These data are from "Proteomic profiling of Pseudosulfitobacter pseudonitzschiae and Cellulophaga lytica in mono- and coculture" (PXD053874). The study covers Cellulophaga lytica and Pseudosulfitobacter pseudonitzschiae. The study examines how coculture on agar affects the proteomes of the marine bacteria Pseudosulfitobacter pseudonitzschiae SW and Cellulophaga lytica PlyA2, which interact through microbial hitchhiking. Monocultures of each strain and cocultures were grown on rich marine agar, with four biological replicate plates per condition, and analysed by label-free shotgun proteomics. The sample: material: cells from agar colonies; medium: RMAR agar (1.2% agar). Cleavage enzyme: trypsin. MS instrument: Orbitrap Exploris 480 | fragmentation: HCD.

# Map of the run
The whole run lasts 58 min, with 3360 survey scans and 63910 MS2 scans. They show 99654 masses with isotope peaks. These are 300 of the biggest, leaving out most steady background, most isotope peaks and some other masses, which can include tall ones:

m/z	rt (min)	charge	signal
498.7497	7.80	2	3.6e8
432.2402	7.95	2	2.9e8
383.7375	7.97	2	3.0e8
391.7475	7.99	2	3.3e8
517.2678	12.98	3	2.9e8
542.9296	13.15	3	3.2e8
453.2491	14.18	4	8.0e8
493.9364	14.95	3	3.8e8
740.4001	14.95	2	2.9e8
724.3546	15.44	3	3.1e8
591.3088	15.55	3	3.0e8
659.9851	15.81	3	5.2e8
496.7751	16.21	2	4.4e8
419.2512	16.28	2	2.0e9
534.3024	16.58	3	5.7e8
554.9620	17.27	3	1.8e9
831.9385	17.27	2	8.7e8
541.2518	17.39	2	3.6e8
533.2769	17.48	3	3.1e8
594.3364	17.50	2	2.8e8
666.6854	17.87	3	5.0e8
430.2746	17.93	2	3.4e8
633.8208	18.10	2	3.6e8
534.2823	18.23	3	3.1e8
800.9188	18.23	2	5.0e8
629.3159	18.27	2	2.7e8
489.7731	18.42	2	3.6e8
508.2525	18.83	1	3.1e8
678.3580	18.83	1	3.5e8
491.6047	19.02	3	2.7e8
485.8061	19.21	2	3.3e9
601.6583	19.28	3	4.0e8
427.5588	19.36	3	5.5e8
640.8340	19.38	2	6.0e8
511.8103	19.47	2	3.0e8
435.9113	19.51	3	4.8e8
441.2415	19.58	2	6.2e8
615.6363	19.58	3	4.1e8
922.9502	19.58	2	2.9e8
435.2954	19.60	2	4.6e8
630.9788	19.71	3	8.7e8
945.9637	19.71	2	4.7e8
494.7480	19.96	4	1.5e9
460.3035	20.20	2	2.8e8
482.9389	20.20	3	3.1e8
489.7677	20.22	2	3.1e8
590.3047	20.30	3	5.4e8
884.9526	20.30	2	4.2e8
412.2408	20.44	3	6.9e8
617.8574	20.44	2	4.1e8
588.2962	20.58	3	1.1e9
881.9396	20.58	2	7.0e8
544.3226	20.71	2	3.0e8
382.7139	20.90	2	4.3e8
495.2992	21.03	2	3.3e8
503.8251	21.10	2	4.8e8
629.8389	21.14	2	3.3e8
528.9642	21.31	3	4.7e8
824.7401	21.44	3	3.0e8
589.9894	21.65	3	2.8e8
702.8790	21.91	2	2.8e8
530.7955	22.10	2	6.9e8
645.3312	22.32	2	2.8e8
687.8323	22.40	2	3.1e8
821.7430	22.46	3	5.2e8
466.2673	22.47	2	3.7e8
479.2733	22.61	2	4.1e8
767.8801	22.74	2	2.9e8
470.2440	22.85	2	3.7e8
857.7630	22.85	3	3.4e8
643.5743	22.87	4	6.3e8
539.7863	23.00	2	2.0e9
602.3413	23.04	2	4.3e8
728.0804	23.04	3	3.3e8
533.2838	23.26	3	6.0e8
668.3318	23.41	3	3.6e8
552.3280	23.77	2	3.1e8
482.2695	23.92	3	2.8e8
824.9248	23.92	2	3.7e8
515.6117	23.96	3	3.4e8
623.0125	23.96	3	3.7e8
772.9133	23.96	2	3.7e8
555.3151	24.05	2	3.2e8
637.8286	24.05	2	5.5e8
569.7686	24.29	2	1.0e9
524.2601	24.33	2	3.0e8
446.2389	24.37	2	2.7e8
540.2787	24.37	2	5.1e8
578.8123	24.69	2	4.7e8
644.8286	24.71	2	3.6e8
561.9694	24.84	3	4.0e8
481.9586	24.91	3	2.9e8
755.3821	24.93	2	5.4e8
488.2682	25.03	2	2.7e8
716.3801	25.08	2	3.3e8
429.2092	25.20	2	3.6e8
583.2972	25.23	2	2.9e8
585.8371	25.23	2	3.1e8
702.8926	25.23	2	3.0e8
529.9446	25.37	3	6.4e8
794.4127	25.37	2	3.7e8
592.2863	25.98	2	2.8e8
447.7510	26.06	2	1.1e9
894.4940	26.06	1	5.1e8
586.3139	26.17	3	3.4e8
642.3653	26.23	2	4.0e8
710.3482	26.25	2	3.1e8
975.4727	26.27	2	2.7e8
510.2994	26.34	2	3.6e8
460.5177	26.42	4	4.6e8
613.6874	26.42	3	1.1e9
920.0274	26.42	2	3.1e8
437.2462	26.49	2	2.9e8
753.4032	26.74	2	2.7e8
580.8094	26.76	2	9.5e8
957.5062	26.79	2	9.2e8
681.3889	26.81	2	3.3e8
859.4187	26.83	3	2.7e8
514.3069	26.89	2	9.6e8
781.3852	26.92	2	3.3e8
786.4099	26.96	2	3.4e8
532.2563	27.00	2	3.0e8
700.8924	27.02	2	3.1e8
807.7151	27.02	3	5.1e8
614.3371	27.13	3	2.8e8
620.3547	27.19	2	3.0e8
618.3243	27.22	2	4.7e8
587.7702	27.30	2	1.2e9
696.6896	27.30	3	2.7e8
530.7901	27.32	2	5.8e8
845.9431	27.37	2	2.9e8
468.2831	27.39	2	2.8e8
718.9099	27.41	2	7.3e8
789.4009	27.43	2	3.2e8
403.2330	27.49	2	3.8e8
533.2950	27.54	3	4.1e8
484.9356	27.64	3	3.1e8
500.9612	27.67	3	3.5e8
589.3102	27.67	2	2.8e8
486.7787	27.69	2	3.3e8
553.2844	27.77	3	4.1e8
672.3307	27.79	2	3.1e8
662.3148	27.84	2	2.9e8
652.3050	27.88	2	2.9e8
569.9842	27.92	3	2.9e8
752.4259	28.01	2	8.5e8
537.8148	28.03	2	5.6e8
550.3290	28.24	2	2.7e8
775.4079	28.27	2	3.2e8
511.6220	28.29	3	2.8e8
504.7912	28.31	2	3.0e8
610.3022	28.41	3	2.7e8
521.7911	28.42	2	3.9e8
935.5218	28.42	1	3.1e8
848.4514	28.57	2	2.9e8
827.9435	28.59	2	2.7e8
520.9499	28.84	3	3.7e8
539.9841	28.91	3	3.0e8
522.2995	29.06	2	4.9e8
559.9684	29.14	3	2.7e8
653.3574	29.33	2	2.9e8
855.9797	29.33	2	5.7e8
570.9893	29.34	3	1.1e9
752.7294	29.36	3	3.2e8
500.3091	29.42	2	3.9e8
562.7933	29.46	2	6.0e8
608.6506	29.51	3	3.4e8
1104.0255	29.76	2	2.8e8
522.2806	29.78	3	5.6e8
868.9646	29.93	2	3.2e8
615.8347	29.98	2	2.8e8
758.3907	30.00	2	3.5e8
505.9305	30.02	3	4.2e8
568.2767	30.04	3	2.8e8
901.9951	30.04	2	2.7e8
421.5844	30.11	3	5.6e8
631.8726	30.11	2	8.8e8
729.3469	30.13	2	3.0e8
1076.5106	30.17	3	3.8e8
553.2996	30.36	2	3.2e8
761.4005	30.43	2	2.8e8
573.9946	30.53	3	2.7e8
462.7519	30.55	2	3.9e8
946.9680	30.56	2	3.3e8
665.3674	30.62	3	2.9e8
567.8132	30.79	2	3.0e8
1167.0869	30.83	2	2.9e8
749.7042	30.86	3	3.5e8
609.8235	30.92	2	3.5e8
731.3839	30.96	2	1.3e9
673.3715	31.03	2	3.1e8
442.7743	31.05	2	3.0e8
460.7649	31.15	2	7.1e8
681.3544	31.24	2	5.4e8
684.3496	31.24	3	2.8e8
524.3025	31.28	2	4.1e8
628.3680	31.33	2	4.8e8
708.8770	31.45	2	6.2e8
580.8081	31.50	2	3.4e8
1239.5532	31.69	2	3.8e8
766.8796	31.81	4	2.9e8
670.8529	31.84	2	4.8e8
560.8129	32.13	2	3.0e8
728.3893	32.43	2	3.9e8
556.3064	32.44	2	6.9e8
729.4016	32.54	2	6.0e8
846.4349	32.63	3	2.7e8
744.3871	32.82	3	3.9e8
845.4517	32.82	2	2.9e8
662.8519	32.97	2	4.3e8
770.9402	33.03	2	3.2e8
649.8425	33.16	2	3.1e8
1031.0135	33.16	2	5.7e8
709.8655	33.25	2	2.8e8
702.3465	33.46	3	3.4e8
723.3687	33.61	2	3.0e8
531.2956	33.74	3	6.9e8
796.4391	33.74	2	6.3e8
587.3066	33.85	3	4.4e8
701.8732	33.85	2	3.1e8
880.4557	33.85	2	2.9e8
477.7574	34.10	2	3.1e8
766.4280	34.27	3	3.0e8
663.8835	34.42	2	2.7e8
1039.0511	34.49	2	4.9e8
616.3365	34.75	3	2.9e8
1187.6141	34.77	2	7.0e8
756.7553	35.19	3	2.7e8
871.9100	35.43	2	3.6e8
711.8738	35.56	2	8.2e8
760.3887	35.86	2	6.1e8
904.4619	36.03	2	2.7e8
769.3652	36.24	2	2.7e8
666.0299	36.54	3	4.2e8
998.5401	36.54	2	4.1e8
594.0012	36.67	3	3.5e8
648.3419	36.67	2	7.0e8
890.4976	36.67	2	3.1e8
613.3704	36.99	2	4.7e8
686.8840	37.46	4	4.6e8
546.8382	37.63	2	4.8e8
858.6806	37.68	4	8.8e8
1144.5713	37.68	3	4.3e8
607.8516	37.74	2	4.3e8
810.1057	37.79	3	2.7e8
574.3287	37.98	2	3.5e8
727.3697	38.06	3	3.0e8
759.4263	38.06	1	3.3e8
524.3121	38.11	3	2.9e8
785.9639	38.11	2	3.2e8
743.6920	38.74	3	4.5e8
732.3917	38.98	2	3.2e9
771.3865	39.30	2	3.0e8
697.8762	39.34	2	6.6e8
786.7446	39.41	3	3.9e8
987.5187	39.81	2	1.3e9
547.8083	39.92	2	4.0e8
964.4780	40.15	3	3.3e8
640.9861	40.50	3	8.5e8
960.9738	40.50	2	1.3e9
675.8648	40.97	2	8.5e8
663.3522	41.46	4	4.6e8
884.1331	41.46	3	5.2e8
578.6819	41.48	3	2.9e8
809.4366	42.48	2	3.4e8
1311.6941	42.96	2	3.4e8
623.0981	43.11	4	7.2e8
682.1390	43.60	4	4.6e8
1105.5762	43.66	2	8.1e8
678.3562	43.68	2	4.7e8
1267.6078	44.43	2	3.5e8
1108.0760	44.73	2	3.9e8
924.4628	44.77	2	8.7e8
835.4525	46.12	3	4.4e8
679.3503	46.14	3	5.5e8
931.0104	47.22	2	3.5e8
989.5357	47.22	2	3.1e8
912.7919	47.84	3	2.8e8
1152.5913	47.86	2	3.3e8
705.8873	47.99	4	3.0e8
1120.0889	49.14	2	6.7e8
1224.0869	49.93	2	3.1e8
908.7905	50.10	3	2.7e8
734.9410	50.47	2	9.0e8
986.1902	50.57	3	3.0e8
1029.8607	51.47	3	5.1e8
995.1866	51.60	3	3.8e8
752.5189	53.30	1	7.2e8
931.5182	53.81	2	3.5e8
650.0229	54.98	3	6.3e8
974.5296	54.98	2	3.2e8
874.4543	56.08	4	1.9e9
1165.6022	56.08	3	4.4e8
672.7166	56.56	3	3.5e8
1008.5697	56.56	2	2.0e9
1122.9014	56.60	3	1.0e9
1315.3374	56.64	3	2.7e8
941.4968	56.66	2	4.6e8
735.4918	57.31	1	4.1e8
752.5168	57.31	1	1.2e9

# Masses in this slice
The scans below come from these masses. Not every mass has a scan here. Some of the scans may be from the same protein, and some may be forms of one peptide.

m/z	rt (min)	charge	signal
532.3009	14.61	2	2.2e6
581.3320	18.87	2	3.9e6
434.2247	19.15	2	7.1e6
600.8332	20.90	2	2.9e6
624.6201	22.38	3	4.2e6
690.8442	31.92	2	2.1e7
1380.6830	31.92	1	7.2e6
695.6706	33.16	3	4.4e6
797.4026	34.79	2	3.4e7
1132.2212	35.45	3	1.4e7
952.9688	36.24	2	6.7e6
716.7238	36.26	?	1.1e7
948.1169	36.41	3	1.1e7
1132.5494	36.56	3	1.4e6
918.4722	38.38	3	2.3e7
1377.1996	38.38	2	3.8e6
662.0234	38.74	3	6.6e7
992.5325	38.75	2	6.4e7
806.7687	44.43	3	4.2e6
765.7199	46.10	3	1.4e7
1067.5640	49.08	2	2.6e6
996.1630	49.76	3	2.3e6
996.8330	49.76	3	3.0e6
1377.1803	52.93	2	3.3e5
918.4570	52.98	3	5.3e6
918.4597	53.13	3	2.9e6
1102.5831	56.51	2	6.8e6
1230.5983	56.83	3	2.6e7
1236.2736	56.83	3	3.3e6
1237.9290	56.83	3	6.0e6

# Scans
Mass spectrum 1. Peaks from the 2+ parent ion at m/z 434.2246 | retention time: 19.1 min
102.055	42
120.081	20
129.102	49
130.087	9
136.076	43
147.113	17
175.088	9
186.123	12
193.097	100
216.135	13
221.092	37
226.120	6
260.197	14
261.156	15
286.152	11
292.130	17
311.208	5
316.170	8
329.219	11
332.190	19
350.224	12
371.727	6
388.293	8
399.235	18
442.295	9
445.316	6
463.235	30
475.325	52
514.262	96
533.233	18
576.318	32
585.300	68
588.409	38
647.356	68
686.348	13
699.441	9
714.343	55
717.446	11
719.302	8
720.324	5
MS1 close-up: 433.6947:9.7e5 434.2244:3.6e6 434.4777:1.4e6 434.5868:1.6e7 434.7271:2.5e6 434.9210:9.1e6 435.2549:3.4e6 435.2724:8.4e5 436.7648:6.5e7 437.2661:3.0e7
Possible identities:
#1 GYALMANK, probability 0.99
Protein: Lipolytic protein G-D-S-L family (Celly_1046, F0RES0)
Labelled peaks: [(129.10, "y1-18"), (130.09, "y1-17"), (136.08, "Y immonium"), (147.11, "y1"), (193.10, "a2"), (221.09, "b2"), (261.16, "y2"), (292.13, "b3"), (316.17, "internal-ALM"), (332.19, "y3"), (463.24, "y4"), (576.32, "y5"), (647.36, "y6")]

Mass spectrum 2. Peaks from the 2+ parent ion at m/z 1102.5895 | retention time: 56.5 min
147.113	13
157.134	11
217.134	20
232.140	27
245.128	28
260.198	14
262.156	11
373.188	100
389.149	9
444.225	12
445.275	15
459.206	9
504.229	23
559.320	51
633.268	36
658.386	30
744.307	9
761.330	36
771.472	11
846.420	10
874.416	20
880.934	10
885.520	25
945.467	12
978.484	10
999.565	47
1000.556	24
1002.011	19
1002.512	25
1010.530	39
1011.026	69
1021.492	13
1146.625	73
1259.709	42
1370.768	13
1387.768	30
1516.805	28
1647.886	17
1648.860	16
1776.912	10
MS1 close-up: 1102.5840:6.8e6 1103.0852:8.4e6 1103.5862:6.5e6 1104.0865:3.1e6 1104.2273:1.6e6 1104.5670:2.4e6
Possible identities:
#1 AIPFQMEQLFNNLVNNAIK, probability 0.90
Protein: histidine kinase (Celly_2474, F0RI10)
Labelled peaks: [(147.11, "y1"), (157.13, "a2"), (217.13, "internal-PF-28"), (245.13, "internal-PF"), (260.20, "y2"), (373.19, "internal-PFQ"), (389.15, "internal-QME"), (445.28, "y4"), (504.23, "internal-PFQM"), (559.32, "y5"), (633.27, "internal-PFQME"), (658.39, "y6"), (761.33, "internal-PFQMEQ"), (771.47, "y7"), (885.52, "y8"), (945.47, "b8"), (999.57, "y9"), (1002.01, "y17-17^2+"), (1002.51, "y17-17^2+ isotope"), (1010.53, "y17^2+"), (1011.03, "y17^2+ isotope"), (1146.63, "y10"), (1259.71, "y11"), (1370.77, "y12-17"), (1387.77, "y12"), (1516.81, "y13")]

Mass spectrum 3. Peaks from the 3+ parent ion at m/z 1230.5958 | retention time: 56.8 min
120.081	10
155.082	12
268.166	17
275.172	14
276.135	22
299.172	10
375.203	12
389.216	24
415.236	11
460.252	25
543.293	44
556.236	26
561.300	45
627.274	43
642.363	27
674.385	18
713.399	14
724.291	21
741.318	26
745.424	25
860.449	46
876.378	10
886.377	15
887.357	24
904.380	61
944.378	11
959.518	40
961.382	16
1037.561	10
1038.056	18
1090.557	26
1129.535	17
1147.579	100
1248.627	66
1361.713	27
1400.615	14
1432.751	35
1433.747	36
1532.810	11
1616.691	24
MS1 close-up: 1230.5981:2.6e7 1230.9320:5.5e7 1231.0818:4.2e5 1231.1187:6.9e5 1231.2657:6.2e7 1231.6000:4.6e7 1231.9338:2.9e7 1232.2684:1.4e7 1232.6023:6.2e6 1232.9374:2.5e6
Possible identities:
#1 TGDPNAANYGPNDITDPGLFQVALTGMVDALTANGAK, probability 0.99
Protein: Lipolytic protein G-D-S-L family (Celly_1046, F0RES0)
Labelled peaks: [(120.08, "F immonium"), (155.08, "internal-GP"), (268.17, "internal-PGL"), (275.17, "y3"), (276.14, "internal-FQ"), (299.17, "internal-QVA"), (375.20, "internal-FQV"), (389.22, "y4"), (415.24, "internal-PGLF"), (460.25, "y5"), (543.29, "y6-18"), (556.24, "b6"), (561.30, "y6"), (627.27, "b7"), (642.36, "internal-PGLFQV"), (674.39, "y7"), (724.29, "b8-17"), (741.32, "b8"), (745.42, "y8"), (860.45, "y9"), (886.38, "b9-18"), (887.36, "b9-17"), (904.38, "b9"), (944.38, "b10-17"), (959.52, "y10"), (1037.56, "y21^2+"), (1038.06, "y21^2+ isotope"), (1090.56, "y11"), (1147.58, "y12"), (1248.63, "y13"), (1361.71, "y14"), (1400.62, "b14"), (1432.75, "y15"), (1433.75, "y15 isotope"), (1616.69, "b16")]

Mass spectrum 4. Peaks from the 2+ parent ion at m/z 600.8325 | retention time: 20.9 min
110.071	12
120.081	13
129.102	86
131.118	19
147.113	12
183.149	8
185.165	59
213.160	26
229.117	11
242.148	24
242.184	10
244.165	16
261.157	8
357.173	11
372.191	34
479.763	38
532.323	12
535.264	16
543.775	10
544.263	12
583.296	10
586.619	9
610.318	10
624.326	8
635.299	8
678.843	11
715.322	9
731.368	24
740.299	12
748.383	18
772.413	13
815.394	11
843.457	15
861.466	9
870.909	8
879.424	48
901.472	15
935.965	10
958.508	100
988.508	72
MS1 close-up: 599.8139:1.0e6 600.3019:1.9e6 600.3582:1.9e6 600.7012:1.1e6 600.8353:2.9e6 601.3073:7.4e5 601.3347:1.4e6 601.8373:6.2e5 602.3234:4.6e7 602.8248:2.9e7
Possible identities:
#1 VLSGINNIENK, probability 0.99
Protein: Histidinol-phosphate aminotransferase (hisC, F0RCP2)
Labelled peaks: [(129.10, "y1-18"), (147.11, "y1"), (185.17, "a2"), (213.16, "b2"), (261.16, "y2"), (372.19, "y3-18"), (731.37, "y6"), (901.47, "y8"), (988.51, "y9")]

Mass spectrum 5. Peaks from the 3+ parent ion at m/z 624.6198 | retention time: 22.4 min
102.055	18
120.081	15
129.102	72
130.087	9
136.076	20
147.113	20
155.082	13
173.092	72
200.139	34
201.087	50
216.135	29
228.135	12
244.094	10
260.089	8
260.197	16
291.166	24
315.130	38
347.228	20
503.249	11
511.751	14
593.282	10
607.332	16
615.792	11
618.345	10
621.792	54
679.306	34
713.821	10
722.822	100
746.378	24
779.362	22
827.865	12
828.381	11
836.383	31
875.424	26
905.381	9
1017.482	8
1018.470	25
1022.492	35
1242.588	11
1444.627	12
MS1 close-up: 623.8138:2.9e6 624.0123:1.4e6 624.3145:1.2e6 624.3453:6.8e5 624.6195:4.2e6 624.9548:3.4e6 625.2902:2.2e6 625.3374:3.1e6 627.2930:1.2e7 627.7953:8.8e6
Possible identities: not identified

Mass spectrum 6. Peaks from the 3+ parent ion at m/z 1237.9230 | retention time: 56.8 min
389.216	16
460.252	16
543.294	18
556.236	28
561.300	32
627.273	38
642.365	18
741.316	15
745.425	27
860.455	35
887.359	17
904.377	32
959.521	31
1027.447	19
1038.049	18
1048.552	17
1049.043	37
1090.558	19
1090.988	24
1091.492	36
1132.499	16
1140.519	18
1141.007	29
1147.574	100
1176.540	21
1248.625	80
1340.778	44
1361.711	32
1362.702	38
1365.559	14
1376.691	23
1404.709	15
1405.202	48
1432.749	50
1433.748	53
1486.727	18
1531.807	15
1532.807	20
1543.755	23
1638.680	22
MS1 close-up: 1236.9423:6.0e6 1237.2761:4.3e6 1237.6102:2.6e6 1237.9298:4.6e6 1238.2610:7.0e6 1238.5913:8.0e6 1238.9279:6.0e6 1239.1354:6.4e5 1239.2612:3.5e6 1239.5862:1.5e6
Possible identities:
#1 TGDPNAANYGPNDITDPGLFQVALTGMVDALTANGAK + a sodium ion in place of a proton (+21.982 Da) (site open), probability 0.40
Protein: Lipolytic protein G-D-S-L family (Celly_1046, F0RES0), if the peptide is right
Labelled peaks: [(389.22, "y4"), (460.25, "y5"), (543.29, "y6-18"), (556.24, "b6"), (561.30, "y6"), (627.27, "b7"), (642.37, "internal-PGLFQV"), (741.32, "b8"), (745.43, "y8"), (860.46, "y9"), (887.36, "b9-17"), (904.38, "b9"), (959.52, "y10"), (1090.56, "y11"), (1147.57, "y12"), (1248.63, "y13"), (1361.71, "y14"), (1404.71, "y28^2+"), (1405.20, "y28^2+ isotope"), (1432.75, "y15"), (1433.75, "y15 isotope"), (1531.81, "y16"), (1532.81, "y16 isotope"), (1638.68, "b16")]

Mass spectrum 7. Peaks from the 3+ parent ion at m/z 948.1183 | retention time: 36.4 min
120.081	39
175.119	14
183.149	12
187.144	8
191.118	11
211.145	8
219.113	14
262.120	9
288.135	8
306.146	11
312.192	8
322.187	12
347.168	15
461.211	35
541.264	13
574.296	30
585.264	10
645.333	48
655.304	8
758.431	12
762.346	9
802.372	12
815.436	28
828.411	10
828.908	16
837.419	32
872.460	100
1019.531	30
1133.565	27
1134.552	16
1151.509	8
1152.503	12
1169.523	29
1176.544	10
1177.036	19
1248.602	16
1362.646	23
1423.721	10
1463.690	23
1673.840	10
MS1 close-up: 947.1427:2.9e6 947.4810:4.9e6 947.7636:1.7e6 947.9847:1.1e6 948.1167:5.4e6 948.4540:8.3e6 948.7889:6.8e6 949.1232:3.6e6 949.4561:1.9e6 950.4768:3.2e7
Possible identities:
#1 FASAGGSTTFNQPLTNDNFGGLALNGDR, probability 0.99
Protein: Lipolytic protein G-D-S-L family (Celly_1046, F0RES0)
Labelled peaks: [(120.08, "F immonium"), (175.12, "y1"), (183.15, "internal-PL-28"), (191.12, "a2"), (211.15, "internal-PL"), (219.11, "b2"), (262.12, "internal-FN"), (288.14, "b3-18"), (306.15, "b3"), (312.19, "internal-PLT"), (347.17, "y3"), (461.21, "y4"), (541.26, "internal-PLTND"), (574.30, "y5"), (645.33, "y6"), (655.30, "internal-PLTNDN"), (762.35, "b9-18"), (815.44, "y8"), (828.41, "y16-18^2+"), (828.91, "y16-17^2+"), (837.42, "y16^2+"), (872.46, "y9"), (1019.53, "y10"), (1133.57, "y11"), (1151.51, "b12-18"), (1152.50, "b12-17"), (1169.52, "b12"), (1248.60, "y12"), (1362.65, "y13"), (1463.69, "y14"), (1673.84, "y16")]

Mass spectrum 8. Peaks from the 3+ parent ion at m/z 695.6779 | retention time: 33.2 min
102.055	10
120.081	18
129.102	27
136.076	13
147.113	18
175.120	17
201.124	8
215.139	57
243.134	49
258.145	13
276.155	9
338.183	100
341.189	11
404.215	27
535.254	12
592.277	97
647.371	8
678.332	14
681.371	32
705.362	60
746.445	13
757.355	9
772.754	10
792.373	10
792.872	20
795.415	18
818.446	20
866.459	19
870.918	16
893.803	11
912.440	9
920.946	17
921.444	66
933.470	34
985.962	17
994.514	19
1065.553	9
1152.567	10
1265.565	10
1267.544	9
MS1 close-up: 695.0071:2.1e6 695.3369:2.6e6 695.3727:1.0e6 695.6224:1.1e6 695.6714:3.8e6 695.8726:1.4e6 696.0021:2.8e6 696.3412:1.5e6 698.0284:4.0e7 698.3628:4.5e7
Possible identities:
#1 NGYGNISNLSAGAANPYFVR, probability 0.90
Protein: Lipolytic protein G-D-S-L family (Celly_1046, F0RES0)
Labelled peaks: [(120.08, "F immonium"), (136.08, "Y immonium"), (175.12, "y1"), (341.19, "y5^2+"), (681.37, "y5"), (795.42, "y6"), (866.46, "y7"), (994.51, "y9"), (1065.55, "y10"), (1152.57, "y11")]

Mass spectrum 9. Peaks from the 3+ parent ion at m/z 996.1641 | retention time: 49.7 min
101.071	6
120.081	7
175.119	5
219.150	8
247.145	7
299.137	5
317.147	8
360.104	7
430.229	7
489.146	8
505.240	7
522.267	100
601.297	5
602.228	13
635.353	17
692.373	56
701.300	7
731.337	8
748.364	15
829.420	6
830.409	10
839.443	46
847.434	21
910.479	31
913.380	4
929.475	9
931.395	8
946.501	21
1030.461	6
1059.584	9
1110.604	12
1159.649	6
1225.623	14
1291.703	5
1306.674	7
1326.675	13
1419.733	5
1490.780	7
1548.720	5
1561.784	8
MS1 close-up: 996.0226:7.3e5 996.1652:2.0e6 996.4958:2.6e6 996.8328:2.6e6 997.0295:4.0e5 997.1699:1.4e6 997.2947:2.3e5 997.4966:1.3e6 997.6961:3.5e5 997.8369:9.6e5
Possible identities:
#1 FVASSANAVVIEDEDLTDLSAFGLPSYR, probability 0.99
Protein: Lipolytic protein G-D-S-L family (Celly_1046, F0RES0)
Labelled peaks: [(120.08, "F immonium"), (175.12, "y1"), (219.15, "a2"), (247.15, "b2"), (360.10, "internal-DED"), (489.15, "internal-EDED"), (505.24, "y4-17"), (522.27, "y4"), (635.35, "y5"), (692.37, "y6"), (731.34, "b8-17"), (748.36, "b8"), (829.42, "b9-18"), (830.41, "b9-17"), (839.44, "y7"), (847.43, "b9"), (910.48, "y8"), (929.48, "b10-17"), (946.50, "b10"), (1059.58, "b11"), (1110.60, "y10"), (1225.62, "y11"), (1326.68, "y12")]
Looks chimeric with: STQIAAEMFYIFSNIKK, charge 2, m/z 996.02; its peaks: b3 317.15, b4 430.23, y9 1159.65, y11 1419.73, y12 1490.78

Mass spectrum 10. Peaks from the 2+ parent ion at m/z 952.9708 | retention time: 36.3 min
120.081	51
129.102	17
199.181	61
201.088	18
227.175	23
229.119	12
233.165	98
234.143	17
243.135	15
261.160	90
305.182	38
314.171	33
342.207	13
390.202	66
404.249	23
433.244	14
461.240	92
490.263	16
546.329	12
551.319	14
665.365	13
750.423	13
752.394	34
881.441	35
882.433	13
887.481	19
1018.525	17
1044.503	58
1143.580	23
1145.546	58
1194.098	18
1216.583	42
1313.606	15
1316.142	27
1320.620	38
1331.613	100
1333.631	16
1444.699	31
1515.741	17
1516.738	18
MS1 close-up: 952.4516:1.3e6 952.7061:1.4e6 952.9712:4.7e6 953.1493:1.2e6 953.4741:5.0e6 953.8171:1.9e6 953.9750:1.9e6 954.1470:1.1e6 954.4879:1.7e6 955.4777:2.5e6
Possible identities:
#1 FLEAIDATYESNFVASK, probability 0.99
Protein: Lipolytic protein G-D-S-L family (Celly_1046, F0RES0)
Labelled peaks: [(120.08, "F immonium"), (129.10, "y1-18"), (201.09, "internal-EA"), (229.12, "internal-ID"), (233.17, "a2"), (234.14, "y2"), (243.14, "internal-LE"), (261.16, "b2"), (305.18, "y3"), (314.17, "internal-LEA"), (390.20, "b3"), (404.25, "y4"), (433.24, "a4"), (461.24, "b4"), (551.32, "y5"), (665.37, "y6"), (752.39, "y7"), (881.44, "y8"), (1044.50, "y9"), (1145.55, "y10"), (1216.58, "y11"), (1313.61, "y12-18"), (1331.61, "y12"), (1444.70, "y13"), (1515.74, "y14"), (1516.74, "y14 isotope")]

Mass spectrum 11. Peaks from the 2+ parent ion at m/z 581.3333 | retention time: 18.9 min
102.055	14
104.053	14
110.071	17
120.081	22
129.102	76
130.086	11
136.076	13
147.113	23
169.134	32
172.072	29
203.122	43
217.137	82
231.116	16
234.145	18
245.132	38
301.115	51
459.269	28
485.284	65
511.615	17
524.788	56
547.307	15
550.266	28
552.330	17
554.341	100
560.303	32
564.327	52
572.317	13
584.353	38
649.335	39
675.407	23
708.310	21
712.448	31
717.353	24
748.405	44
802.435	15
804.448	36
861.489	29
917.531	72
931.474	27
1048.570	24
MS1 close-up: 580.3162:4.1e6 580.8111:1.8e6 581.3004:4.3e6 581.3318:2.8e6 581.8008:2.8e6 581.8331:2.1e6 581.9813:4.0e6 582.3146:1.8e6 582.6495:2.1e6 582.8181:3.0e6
Possible identities:
#1 IMLEKEALSK, probability 0.99
Protein: Histidinol-phosphate aminotransferase (hisC, F0RCP2)
Labelled peaks: [(102.06, "E immonium"), (104.05, "M immonium"), (129.10, "y1-18"), (130.09, "y1-17"), (147.11, "y1"), (217.14, "a2"), (234.15, "y2"), (245.13, "b2"), (459.27, "y8^2+"), (524.79, "y9^2+"), (547.31, "y5"), (675.41, "y6"), (804.45, "y7"), (917.53, "y8"), (1048.57, "y9")]
Looks chimeric with: NGEIVVGNTMK, charge 2, m/z 581.30; its peaks: b2 172.07, b3 301.12, y5 550.27, y6 649.34, y7 748.41, y8 861.49

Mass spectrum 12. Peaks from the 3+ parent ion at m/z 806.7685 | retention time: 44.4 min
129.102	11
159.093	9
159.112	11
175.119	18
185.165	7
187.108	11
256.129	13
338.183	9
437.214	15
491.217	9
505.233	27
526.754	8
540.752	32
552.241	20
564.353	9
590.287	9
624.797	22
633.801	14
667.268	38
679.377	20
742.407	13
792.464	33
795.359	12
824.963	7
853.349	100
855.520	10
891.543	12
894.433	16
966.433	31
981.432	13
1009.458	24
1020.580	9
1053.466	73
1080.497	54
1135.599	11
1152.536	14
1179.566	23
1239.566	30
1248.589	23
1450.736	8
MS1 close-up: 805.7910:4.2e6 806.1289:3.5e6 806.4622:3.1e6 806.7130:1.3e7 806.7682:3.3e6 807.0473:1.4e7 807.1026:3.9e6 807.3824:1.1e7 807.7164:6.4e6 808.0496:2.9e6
Possible identities:
#1 GVKTENLLLGNGSDEVLDLIYR, probability 0.90
Protein: Histidinol-phosphate aminotransferase (hisC, F0RCP2)
Labelled peaks: [(129.10, "a2"), (175.12, "y1"), (338.18, "y2"), (564.35, "y4"), (679.38, "y5"), (742.41, "b7"), (792.46, "y6"), (891.54, "y7"), (1020.58, "y8"), (1135.60, "y9"), (1450.74, "y13")]
Looks chimeric with: VSLDHNEVDAVSVSLWDDFDR, charge 3, m/z 806.71; its peaks: b2 187.11, y3 437.21, y4 552.24, y5 667.27, y6 853.35, b8 894.43, y7 966.43, b9 1009.46, y8 1053.47, b10 1080.50, y9 1152.54, b11 1179.57, y10 1239.57

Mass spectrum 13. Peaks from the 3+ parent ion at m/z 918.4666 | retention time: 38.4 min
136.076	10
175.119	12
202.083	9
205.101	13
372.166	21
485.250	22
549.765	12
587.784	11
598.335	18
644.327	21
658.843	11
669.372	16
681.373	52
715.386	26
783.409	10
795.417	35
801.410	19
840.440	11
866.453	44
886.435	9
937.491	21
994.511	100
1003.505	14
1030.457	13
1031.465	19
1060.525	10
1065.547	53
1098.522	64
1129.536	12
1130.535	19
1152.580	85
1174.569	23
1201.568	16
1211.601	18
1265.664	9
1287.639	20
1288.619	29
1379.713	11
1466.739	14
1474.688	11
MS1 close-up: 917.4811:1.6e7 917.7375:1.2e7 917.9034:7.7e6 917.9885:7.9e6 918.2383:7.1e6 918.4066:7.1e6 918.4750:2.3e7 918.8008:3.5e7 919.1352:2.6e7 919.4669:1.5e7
Against scan 8, the neutral mass is about 668.37 Da heavier. Shared peaks include scan 8's y1, y5, y6, y7, y9, y10 and y11.
Possible identities:
#1 SFHLLANGYGNISNLSAGAANPYFVR, probability 0.99
Protein: Lipolytic protein G-D-S-L family (Celly_1046, F0RES0)
Labelled peaks: [(136.08, "Y immonium"), (175.12, "y1"), (202.08, "internal-SN"), (372.17, "b3"), (485.25, "b4"), (587.78, "b11^2+"), (598.34, "b5"), (644.33, "b12^2+"), (669.37, "b6"), (681.37, "y5"), (783.41, "b7"), (795.42, "y6"), (801.41, "b15^2+"), (840.44, "b8"), (866.45, "y7"), (937.49, "y8"), (994.51, "y9"), (1003.51, "b9"), (1060.53, "b10"), (1065.55, "y10"), (1152.58, "y11"), (1174.57, "b11"), (1265.66, "y12"), (1287.64, "b12"), (1379.71, "y13"), (1466.74, "y14")]

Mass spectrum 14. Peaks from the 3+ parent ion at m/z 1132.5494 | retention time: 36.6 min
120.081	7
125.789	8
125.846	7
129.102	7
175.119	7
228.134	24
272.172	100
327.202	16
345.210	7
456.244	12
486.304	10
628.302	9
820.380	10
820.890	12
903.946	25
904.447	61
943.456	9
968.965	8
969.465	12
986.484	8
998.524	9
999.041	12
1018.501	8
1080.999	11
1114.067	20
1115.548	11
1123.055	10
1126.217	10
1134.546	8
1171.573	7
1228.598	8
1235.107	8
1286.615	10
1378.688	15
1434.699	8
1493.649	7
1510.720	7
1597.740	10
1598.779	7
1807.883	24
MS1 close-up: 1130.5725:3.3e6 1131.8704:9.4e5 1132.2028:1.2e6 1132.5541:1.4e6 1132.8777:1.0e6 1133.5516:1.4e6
Possible identities:
#1 FASAGGSTTFNQPLTNDNFGGLALN[Deamidated]GDRIADPR, probability 0.40
#2 FASAGGSTTFNQPLTNDN[Deamidated]FGGLALNGDRIADPR, probability 0.05
#3 FASAGGSTTFNQPLTN[Deamidated]DNFGGLALNGDRIADPR, probability 0.05
Positional isomers that this scan does not fully resolve.
Protein: Lipolytic protein G-D-S-L family (Celly_1046, F0RES0), if the peptide is right
Labelled peaks for the leading candidate: [(120.08, "F immonium"), (175.12, "y1"), (228.13, "internal-GGL"), (272.17, "y2"), (1114.07, "y21^2+"), (1235.11, "y23^2+")]

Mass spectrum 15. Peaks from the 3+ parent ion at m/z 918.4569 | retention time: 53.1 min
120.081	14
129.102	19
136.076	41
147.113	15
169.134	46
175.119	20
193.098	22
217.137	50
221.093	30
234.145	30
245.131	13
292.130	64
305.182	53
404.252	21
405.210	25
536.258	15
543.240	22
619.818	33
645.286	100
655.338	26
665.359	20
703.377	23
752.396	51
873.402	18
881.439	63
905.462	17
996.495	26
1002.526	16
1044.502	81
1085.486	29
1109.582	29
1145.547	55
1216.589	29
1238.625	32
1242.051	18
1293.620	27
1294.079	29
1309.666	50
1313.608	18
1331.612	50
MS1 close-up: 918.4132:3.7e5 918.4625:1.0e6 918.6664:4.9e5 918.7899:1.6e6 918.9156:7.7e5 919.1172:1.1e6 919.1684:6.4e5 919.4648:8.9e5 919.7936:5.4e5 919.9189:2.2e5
Compared with scan 10, this peptide measures about 848.42 Da heavier. Shared peaks include scan 10's y4, y6, y7, y8, y9, y10, y11 and y12. Shifted by that mass: that scan's b2 to 1109.58 (b10 here), b3 to 1238.63 (b11 here), b4 to 1309.67 (b12 here).
Possible identities:
#1 GYALMANKFLEAIDATYESNFVASK, probability 0.99
Protein: Lipolytic protein G-D-S-L family (Celly_1046, F0RES0)
Labelled peaks: [(120.08, "F immonium"), (129.10, "y1-18"), (136.08, "Y immonium"), (147.11, "y1"), (193.10, "a2"), (217.14, "internal-LM-28"), (221.09, "b2"), (234.15, "y2"), (245.13, "internal-LM"), (292.13, "b3"), (305.18, "y3"), (404.25, "y4"), (405.21, "b4"), (536.26, "b5"), (619.82, "b11^2+"), (655.34, "b12^2+"), (665.36, "y6"), (752.40, "y7"), (881.44, "y8"), (996.50, "b9"), (1044.50, "y9"), (1109.58, "b10"), (1145.55, "y10"), (1216.59, "y11"), (1238.63, "b11"), (1309.67, "b12"), (1313.61, "y12-18"), (1331.61, "y12")]

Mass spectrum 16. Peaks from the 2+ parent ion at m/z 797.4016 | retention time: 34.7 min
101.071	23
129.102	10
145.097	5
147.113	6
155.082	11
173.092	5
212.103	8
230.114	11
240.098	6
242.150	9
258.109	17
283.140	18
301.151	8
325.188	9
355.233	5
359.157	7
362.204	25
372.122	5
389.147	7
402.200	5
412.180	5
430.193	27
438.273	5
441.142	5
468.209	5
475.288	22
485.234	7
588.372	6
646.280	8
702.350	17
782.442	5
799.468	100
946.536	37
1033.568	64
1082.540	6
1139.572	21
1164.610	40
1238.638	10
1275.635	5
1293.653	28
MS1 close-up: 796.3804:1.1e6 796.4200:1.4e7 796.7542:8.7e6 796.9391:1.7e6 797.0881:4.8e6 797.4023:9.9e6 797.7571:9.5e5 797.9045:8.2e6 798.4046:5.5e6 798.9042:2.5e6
Possible identities:
#1 ATQEMSFPNILSQK, probability 0.99
Protein: Lipolytic protein G-D-S-L family (Celly_1046, F0RES0)
Labelled peaks: [(101.07, "Q immonium"), (129.10, "y1-18"), (145.10, "a2"), (147.11, "y1"), (155.08, "b2-18"), (173.09, "b2"), (212.10, "internal-PN"), (230.11, "internal-TQ"), (240.10, "internal-QE-18"), (258.11, "internal-QE"), (283.14, "b3-18"), (301.15, "b3"), (325.19, "internal-PNI"), (359.16, "internal-TQE"), (362.20, "y3"), (389.15, "internal-QEM"), (402.20, "a4"), (412.18, "b4-18"), (430.19, "b4"), (438.27, "internal-PNIL"), (475.29, "y4"), (588.37, "y5"), (702.35, "y12-18^2+"), (782.44, "y7-17"), (799.47, "y7"), (946.54, "y8"), (1033.57, "y9"), (1164.61, "y10"), (1275.64, "y11-18"), (1293.65, "y11")]

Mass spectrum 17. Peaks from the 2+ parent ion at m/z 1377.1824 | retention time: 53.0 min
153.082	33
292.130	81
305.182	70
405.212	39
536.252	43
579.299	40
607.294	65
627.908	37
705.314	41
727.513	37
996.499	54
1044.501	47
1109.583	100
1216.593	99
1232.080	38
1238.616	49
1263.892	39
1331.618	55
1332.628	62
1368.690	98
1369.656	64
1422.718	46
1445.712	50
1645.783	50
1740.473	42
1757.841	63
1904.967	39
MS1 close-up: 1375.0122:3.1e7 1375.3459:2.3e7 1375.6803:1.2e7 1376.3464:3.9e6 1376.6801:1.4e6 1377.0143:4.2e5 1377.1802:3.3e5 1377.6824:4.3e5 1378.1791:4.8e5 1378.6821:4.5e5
Same neutral mass as scan 15, at another charge and at about the same time. The peaks in common include that scan's b5, b9, b10, b11, y3, y9, y11 and y12.
Possible identities:
#1 GYALMANKFLEAIDATYESNFVASK, probability 0.90
Protein: Lipolytic protein G-D-S-L family (Celly_1046, F0RES0)
Labelled peaks: [(292.13, "b3"), (305.18, "y3"), (405.21, "b4"), (536.25, "b5"), (579.30, "a6"), (607.29, "b6"), (996.50, "b9"), (1044.50, "y9"), (1109.58, "b10"), (1216.59, "y11"), (1238.62, "b11"), (1331.62, "y12"), (1332.63, "y12 isotope"), (1368.69, "precursor-17^2+"), (1422.72, "b13"), (1757.84, "y16")]

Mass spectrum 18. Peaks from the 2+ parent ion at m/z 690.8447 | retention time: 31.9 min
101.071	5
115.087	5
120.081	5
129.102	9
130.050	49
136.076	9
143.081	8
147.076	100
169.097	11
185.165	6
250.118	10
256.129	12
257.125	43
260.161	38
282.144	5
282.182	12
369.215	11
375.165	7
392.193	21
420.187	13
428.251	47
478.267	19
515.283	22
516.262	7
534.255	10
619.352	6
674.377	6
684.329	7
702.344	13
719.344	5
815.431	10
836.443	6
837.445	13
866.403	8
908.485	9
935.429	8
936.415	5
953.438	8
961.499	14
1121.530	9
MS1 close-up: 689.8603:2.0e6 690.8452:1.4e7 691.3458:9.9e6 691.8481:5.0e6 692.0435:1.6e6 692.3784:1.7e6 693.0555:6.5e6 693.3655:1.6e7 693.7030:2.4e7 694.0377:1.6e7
Possible identities:
#1 AANYPTTFSPALQ, probability 0.99
Protein: Lipolytic protein G-D-S-L family (Celly_1046, F0RES0)
Labelled peaks: [(101.07, "Q immonium"), (115.09, "a2"), (120.08, "F immonium"), (130.05, "y1-17"), (136.08, "Y immonium"), (143.08, "b2"), (147.08, "y1"), (169.10, "internal-PA"), (256.13, "internal-SPA"), (257.13, "b3"), (260.16, "y2"), (282.18, "internal-PAL"), (369.22, "internal-SPAL"), (375.17, "internal-NYP"), (392.19, "a4"), (420.19, "b4"), (428.25, "y4"), (515.28, "y5"), (534.26, "internal-PTTFS"), (719.34, "b7"), (866.40, "b8"), (935.43, "b9-18"), (936.42, "b9-17"), (953.44, "b9"), (961.50, "y9"), (1121.53, "b11")]

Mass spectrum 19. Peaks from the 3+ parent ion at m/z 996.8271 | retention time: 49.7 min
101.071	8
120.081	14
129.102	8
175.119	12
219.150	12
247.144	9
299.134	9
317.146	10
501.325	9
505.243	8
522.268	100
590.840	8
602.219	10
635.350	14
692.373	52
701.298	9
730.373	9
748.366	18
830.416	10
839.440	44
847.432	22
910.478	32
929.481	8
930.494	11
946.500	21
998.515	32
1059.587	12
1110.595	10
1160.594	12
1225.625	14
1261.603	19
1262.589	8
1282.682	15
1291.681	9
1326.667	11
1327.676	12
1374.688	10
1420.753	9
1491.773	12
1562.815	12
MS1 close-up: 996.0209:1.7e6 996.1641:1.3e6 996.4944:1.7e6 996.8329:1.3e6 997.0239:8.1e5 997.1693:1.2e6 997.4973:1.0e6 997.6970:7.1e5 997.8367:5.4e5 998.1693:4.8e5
Possible identities:
#1 FVASSANAVVIEDEDLTDLSAFGLPSYR as its M+2 isotope, probability 0.90
Protein: Lipolytic protein G-D-S-L family (Celly_1046, F0RES0)
Labelled peaks: [(120.08, "F immonium"), (175.12, "y1"), (219.15, "a2"), (247.14, "b2"), (317.15, "internal-ASSA"), (505.24, "y4-17"), (522.27, "y4"), (635.35, "y5"), (692.37, "y6"), (748.37, "b8"), (839.44, "y7"), (847.43, "b9"), (910.48, "y8"), (929.48, "b10-17"), (946.50, "b10"), (1059.59, "b11"), (1110.60, "y10"), (1225.63, "y11"), (1326.67, "y12"), (1327.68, "y12 isotope")]

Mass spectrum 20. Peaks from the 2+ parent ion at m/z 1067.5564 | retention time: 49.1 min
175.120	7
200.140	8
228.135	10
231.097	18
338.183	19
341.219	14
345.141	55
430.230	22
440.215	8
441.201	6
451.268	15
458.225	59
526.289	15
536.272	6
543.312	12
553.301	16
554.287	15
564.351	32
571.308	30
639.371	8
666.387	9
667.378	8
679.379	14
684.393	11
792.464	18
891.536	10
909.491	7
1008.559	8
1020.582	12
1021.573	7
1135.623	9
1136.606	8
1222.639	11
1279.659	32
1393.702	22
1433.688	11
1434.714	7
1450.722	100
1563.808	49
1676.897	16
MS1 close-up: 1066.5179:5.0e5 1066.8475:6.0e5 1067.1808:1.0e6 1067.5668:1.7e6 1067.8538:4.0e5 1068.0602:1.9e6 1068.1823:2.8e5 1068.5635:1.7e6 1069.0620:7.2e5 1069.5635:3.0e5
Relative to scan 12, this peptide measures about 284.19 Da lighter. Shared peaks include scan 12's y1, y2, y4, y5, y6, y7, y8 and y13. Shifted by that mass: that scan's b7 to 458.23 (b4 here).
Possible identities:
#1 TENLLLGNGSDEVLDLIYR, probability 0.99
Protein: Histidinol-phosphate aminotransferase (hisC, F0RCP2)
Labelled peaks: [(175.12, "y1"), (200.14, "internal-NL-28"), (228.14, "internal-NL"), (231.10, "b2"), (338.18, "y2"), (341.22, "internal-NLL"), (345.14, "b3"), (430.23, "a4"), (440.22, "b4-18"), (441.20, "b4-17"), (451.27, "y3"), (458.23, "b4"), (543.31, "a5"), (553.30, "b5-18"), (554.29, "b5-17"), (564.35, "y4"), (571.31, "b5"), (666.39, "b6-18"), (679.38, "y5"), (684.39, "b6"), (792.46, "y6"), (891.54, "y7"), (1020.58, "y8"), (1222.64, "y10"), (1279.66, "y11"), (1393.70, "y12"), (1433.69, "y13-17"), (1450.72, "y13"), (1563.81, "y14"), (1676.90, "y15")]

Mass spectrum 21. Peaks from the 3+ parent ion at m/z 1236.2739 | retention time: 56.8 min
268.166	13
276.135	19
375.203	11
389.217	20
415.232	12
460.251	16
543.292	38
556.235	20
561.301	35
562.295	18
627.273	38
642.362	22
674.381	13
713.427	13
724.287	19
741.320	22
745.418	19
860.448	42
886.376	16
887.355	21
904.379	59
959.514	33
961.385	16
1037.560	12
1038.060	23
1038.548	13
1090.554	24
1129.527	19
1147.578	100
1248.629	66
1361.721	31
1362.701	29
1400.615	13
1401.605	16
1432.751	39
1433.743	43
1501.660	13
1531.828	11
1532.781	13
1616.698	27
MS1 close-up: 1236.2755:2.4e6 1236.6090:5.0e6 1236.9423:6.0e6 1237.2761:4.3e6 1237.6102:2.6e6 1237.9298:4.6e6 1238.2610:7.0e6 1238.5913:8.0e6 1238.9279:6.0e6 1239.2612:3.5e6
Possible identities:
#1 TGDPNAANYGPNDITDP[Oxidation]GLFQVALTGMVDALTANGAK as its M+1 isotope, probability 0.85
Protein: Lipolytic protein G-D-S-L family (Celly_1046, F0RES0)
Labelled peaks: [(276.14, "internal-FQ"), (375.20, "internal-FQV"), (389.22, "y4"), (460.25, "y5"), (543.29, "y6-18"), (556.24, "b6"), (561.30, "y6"), (627.27, "b7"), (674.38, "y7"), (724.29, "b8-17"), (741.32, "b8"), (745.42, "y8"), (860.45, "y9"), (886.38, "b9-18"), (887.36, "b9-17"), (904.38, "b9"), (959.51, "y10"), (961.39, "b10"), (1090.55, "y11"), (1147.58, "y12"), (1248.63, "y13"), (1361.72, "y14"), (1400.62, "b14"), (1432.75, "y15"), (1433.74, "y15 isotope"), (1501.66, "b15"), (1531.83, "y16"), (1616.70, "b16")]

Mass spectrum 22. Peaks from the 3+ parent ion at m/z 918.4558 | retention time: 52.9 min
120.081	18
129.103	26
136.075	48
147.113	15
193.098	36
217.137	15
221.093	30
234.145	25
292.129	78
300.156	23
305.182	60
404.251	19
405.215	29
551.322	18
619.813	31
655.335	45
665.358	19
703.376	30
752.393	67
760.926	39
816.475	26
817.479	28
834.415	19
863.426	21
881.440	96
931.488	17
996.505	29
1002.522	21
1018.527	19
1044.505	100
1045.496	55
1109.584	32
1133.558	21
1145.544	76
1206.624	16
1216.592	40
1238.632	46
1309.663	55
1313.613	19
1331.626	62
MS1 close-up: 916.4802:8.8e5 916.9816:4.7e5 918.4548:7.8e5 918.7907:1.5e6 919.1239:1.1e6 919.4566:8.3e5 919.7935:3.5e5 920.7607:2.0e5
The same precursor as scan 15 and at about the same time. The peaks in common include that scan's y4, y6, y7, y8, y9, y10, y11 and y12.
Possible identities:
#1 GYALMANKFLEAIDATYESNFVASK, probability 0.99
Protein: Lipolytic protein G-D-S-L family (Celly_1046, F0RES0)
Labelled peaks: [(120.08, "F immonium"), (129.10, "y1-18"), (136.08, "Y immonium"), (147.11, "y1"), (193.10, "a2"), (221.09, "b2"), (234.15, "y2"), (292.13, "b3"), (300.16, "internal-AID"), (305.18, "y3"), (404.25, "y4"), (405.22, "b4"), (551.32, "y5"), (619.81, "b11^2+"), (655.34, "b12^2+"), (665.36, "y6"), (703.38, "b13-17^2+"), (752.39, "y7"), (863.43, "y8-18"), (881.44, "y8"), (996.51, "b9"), (1044.51, "y9"), (1109.58, "b10"), (1145.54, "y10"), (1216.59, "y11"), (1238.63, "b11"), (1309.66, "b12"), (1313.61, "y12-18"), (1331.63, "y12")]

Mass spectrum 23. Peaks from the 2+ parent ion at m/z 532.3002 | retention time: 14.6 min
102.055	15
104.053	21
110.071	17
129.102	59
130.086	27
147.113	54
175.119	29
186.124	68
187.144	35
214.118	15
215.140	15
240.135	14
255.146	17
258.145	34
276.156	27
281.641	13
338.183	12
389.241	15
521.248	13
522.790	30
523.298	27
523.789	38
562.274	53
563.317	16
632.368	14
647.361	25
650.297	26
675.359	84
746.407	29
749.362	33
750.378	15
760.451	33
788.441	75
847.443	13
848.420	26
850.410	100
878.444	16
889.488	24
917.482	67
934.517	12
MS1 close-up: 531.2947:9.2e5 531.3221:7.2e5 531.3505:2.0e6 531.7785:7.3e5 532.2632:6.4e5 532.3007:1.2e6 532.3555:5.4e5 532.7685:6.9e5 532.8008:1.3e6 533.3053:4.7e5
Possible identities:
#1 RYNQLLEK, probability 0.99
Protein: Histidinol-phosphate aminotransferase (hisC, F0RCP2)
Labelled peaks: [(102.06, "E immonium"), (129.10, "y1-18"), (130.09, "y1-17"), (147.11, "y1"), (258.15, "y2-18"), (276.16, "y2"), (281.64, "b4^2+"), (338.18, "b5^2+"), (389.24, "y3"), (523.30, "precursor-18^2+"), (523.79, "precursor-17^2+"), (562.27, "b4"), (647.36, "a5"), (675.36, "b5"), (760.45, "a6"), (788.44, "b6"), (889.49, "y7-18"), (917.48, "b7")]

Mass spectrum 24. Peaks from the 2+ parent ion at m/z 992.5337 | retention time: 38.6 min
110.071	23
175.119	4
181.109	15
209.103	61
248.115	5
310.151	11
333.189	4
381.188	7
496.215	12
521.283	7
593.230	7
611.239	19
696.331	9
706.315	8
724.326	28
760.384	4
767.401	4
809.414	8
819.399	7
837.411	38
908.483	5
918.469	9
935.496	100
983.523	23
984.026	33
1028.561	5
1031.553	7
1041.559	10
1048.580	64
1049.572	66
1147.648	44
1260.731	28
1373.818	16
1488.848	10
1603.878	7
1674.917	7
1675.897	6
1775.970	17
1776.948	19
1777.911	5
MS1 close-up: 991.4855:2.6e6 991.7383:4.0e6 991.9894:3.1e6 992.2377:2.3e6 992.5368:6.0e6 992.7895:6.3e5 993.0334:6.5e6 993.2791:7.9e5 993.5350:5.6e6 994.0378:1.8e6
Possible identities:
#1 HATADDLLVLPASSFIGTR, probability 0.99
Protein: Lipolytic protein G-D-S-L family (Celly_1046, F0RES0)
Labelled peaks: [(110.07, "H immonium"), (175.12, "y1"), (181.11, "a2"), (209.10, "b2"), (310.15, "b3"), (333.19, "y3"), (381.19, "b4"), (496.22, "b5"), (593.23, "b6-18"), (611.24, "b6"), (696.33, "a7"), (706.32, "b7-18"), (724.33, "b7"), (767.40, "y7"), (809.41, "a8"), (819.40, "b8-18"), (837.41, "b8"), (918.47, "b9-18"), (935.50, "y9"), (983.52, "precursor-18^2+"), (984.03, "precursor-18^2+ isotope"), (1031.55, "b10-18"), (1048.58, "y10"), (1049.57, "b10"), (1147.65, "y11"), (1260.73, "y12"), (1373.82, "y13"), (1488.85, "y14"), (1603.88, "y15"), (1674.92, "y16"), (1775.97, "y17")]

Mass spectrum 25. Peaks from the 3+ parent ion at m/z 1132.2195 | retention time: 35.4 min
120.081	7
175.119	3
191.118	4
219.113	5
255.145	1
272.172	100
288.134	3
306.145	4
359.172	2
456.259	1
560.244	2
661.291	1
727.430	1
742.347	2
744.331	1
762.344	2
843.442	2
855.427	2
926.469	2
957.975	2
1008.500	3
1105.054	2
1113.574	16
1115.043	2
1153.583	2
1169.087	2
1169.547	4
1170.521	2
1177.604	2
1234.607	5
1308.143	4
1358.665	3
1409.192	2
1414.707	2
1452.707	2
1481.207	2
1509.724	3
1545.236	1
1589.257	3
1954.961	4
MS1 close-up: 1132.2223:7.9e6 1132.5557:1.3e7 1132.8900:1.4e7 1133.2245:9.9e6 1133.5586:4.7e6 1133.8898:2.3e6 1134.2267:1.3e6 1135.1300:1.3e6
Relative to scan 7, the neutral mass is about 552.30 Da heavier. The peaks in common include that scan's b2, b3 and y1. Shifted by that mass, divided by the ion's charge: scan 7's y16^2+ to 1113.57 (y21^2+ here).
Possible identities:
#1 FASAGGSTTFNQPLTNDNFGGLALNGDRIADPR, probability 0.99
Protein: Lipolytic protein G-D-S-L family (Celly_1046, F0RES0)
Labelled peaks: [(120.08, "F immonium"), (175.12, "y1"), (191.12, "a2"), (219.11, "b2"), (255.15, "y2-17"), (272.17, "y2"), (288.13, "b3-18"), (306.15, "b3"), (359.17, "b4-18"), (456.26, "internal-DRIA"), (560.24, "b7-18"), (661.29, "b8-18"), (727.43, "y6"), (762.34, "b9-18"), (843.44, "y16^2+"), (957.98, "y18^2+"), (1008.50, "y19^2+"), (1105.05, "y21-17^2+"), (1113.57, "y21^2+"), (1169.09, "y22-17^2+"), (1177.60, "y22^2+"), (1234.61, "y23^2+"), (1308.14, "y24^2+"), (1358.67, "y25^2+"), (1409.19, "y26^2+"), (1452.71, "y27^2+"), (1481.21, "y28^2+"), (1509.72, "y29^2+"), (1545.24, "y30^2+")]

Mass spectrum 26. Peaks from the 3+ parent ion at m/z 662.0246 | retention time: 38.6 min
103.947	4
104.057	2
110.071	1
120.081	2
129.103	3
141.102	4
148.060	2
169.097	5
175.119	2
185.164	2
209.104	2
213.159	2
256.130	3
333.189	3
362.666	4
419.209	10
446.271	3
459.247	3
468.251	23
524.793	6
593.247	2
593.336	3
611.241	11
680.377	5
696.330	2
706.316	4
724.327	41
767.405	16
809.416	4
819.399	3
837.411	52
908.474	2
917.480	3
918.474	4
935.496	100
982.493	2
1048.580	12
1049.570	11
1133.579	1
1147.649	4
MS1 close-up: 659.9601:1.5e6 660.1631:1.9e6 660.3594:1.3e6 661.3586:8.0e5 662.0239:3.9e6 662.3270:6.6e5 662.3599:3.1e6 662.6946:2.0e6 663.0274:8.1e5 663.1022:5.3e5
The same neutral mass as scan 24, in a different charge state and at about the same time. The peaks in common include that scan's b8, b10, y1, y3, y7, y9, y10 and y11.
Possible identities:
#1 HATADDLLVLPASSFIGTR, probability 0.99
Protein: Lipolytic protein G-D-S-L family (Celly_1046, F0RES0)
Labelled peaks: [(110.07, "H immonium"), (120.08, "F immonium"), (141.10, "internal-PA-28"), (169.10, "internal-PA"), (175.12, "y1"), (185.16, "internal-LV-28"), (209.10, "b2"), (213.16, "internal-LV"), (256.13, "internal-PAS"), (333.19, "y3"), (362.67, "b7^2+"), (419.21, "b8^2+"), (446.27, "y4"), (459.25, "y9-18^2+"), (468.25, "y9^2+"), (524.79, "y10^2+"), (593.34, "y5"), (611.24, "b6"), (680.38, "y6"), (696.33, "a7"), (706.32, "b7-18"), (724.33, "b7"), (767.41, "y7"), (809.42, "a8"), (819.40, "b8-18"), (837.41, "b8"), (917.48, "y9-18"), (918.47, "b9-18"), (935.50, "y9"), (1048.58, "y10"), (1049.57, "b10"), (1147.65, "y11")]

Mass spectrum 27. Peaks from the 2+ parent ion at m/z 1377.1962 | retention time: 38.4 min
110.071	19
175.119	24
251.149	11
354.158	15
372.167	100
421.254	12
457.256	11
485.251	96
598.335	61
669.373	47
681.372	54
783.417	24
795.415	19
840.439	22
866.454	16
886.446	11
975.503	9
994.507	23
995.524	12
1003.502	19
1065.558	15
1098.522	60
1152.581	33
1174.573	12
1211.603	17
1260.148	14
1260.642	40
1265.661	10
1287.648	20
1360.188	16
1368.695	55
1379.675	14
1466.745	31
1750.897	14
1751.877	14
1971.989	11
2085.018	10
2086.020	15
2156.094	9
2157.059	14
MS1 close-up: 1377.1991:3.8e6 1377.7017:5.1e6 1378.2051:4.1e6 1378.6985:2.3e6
Same neutral mass as scan 13, in a different charge state and at about the same time. Shared peaks include scan 13's y5, y6, y7, y9, y10, y11, y12 and y14.
Possible identities:
#1 SFHLLANGYGNISNLSAGAANPYFVR, probability 0.99
Protein: Lipolytic protein G-D-S-L family (Celly_1046, F0RES0)
Labelled peaks: [(110.07, "H immonium"), (175.12, "y1"), (251.15, "internal-HL"), (354.16, "b3-18"), (372.17, "b3"), (421.25, "y3"), (457.26, "a4"), (485.25, "b4"), (598.34, "b5"), (669.37, "b6"), (681.37, "y5"), (783.42, "b7"), (795.42, "y6"), (840.44, "b8"), (866.45, "y7"), (975.50, "a9"), (994.51, "y9"), (1003.50, "b9"), (1065.56, "y10"), (1152.58, "y11"), (1174.57, "b11"), (1260.15, "y24^2+"), (1260.64, "y24^2+ isotope"), (1265.66, "y12"), (1287.65, "b12"), (1368.70, "precursor-17^2+"), (1466.75, "y14"), (1750.90, "y17"), (2085.02, "y20"), (2086.02, "y20 isotope")]

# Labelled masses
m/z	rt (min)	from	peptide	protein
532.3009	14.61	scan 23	RYNQLLEK	hisC
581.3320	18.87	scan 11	IMLEKEALSK	hisC
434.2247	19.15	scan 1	GYALMANK	Lipolytic protein G-D-S-L family (F0RES0)
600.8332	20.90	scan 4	VLSGINNIENK	hisC
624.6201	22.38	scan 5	not assigned	-
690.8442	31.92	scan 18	AANYPTTFSPALQ	Lipolytic protein G-D-S-L family (F0RES0)
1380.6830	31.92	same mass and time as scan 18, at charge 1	AANYPTTFSPALQ	Lipolytic protein G-D-S-L family (F0RES0)
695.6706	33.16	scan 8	NGYGNISNLSAGAANPYFVR	Lipolytic protein G-D-S-L family (F0RES0)
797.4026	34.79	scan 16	ATQEMSFPNILSQK	Lipolytic protein G-D-S-L family (F0RES0)
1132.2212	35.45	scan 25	FASAGGSTTFNQPLTNDNFGGLALNGDRIADPR	Lipolytic protein G-D-S-L family (F0RES0)
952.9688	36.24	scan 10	FLEAIDATYESNFVASK	Lipolytic protein G-D-S-L family (F0RES0)
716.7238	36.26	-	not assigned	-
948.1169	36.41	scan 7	FASAGGSTTFNQPLTNDNFGGLALNGDR	Lipolytic protein G-D-S-L family (F0RES0)
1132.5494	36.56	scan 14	FASAGGSTTFNQPLTNDNFGGLALN[Deamidated]GDRIADPR (only a guess)	Lipolytic protein G-D-S-L family (F0RES0), if the peptide is right
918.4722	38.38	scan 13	SFHLLANGYGNISNLSAGAANPYFVR	Lipolytic protein G-D-S-L family (F0RES0)
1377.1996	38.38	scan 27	SFHLLANGYGNISNLSAGAANPYFVR	Lipolytic protein G-D-S-L family (F0RES0)
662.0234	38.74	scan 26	HATADDLLVLPASSFIGTR	Lipolytic protein G-D-S-L family (F0RES0)
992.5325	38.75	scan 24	HATADDLLVLPASSFIGTR	Lipolytic protein G-D-S-L family (F0RES0)
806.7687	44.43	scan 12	GVKTENLLLGNGSDEVLDLIYR	hisC
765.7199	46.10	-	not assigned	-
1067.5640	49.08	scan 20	TENLLLGNGSDEVLDLIYR	hisC
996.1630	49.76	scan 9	FVASSANAVVIEDEDLTDLSAFGLPSYR	Lipolytic protein G-D-S-L family (F0RES0)
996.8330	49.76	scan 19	FVASSANAVVIEDEDLTDLSAFGLPSYR as its M+2 isotope	Lipolytic protein G-D-S-L family (F0RES0)
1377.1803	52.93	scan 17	GYALMANKFLEAIDATYESNFVASK	Lipolytic protein G-D-S-L family (F0RES0)
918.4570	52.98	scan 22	GYALMANKFLEAIDATYESNFVASK	Lipolytic protein G-D-S-L family (F0RES0)
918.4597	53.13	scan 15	GYALMANKFLEAIDATYESNFVASK	Lipolytic protein G-D-S-L family (F0RES0)
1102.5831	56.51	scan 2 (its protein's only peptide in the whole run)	AIPFQMEQLFNNLVNNAIK	histidine kinase (F0RI10) (rests on one peptide)
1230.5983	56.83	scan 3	TGDPNAANYGPNDITDPGLFQVALTGMVDALTANGAK	Lipolytic protein G-D-S-L family (F0RES0)
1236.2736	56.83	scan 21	TGDPNAANYGPNDITDP[Oxidation]GLFQVALTGMVDALTANGAK as its M+1 isotope	Lipolytic protein G-D-S-L family (F0RES0)
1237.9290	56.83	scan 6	TGDPNAANYGPNDITDPGLFQVALTGMVDALTANGAK and a sodium ion in place of a proton (+21.982 Da), position not fixed by the fragments (only a guess)	Lipolytic protein G-D-S-L family (F0RES0), if the peptide is right

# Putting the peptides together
- Scans 1, 3, 7, 8, 9, 10, 13, 15, 16, 17, 18, 19, 21, 22, 24, 25, 26 and 27: 12 peptides of Lipolytic protein G-D-S-L family (Celly_1046, F0RES0). These scans cover residues 64-110, 154-179, 225-261, 326-372, 466-490 and 495-507 of its 507 residues. Scans 6 and 14 may belong here too.
- Scans 4, 11, 12, 20 and 23: 5 peptides of Histidinol-phosphate aminotransferase (hisC, F0RCP2). These scans cover residues 68-89, 111-121, 265-274 and 303-310 of its 349 residues.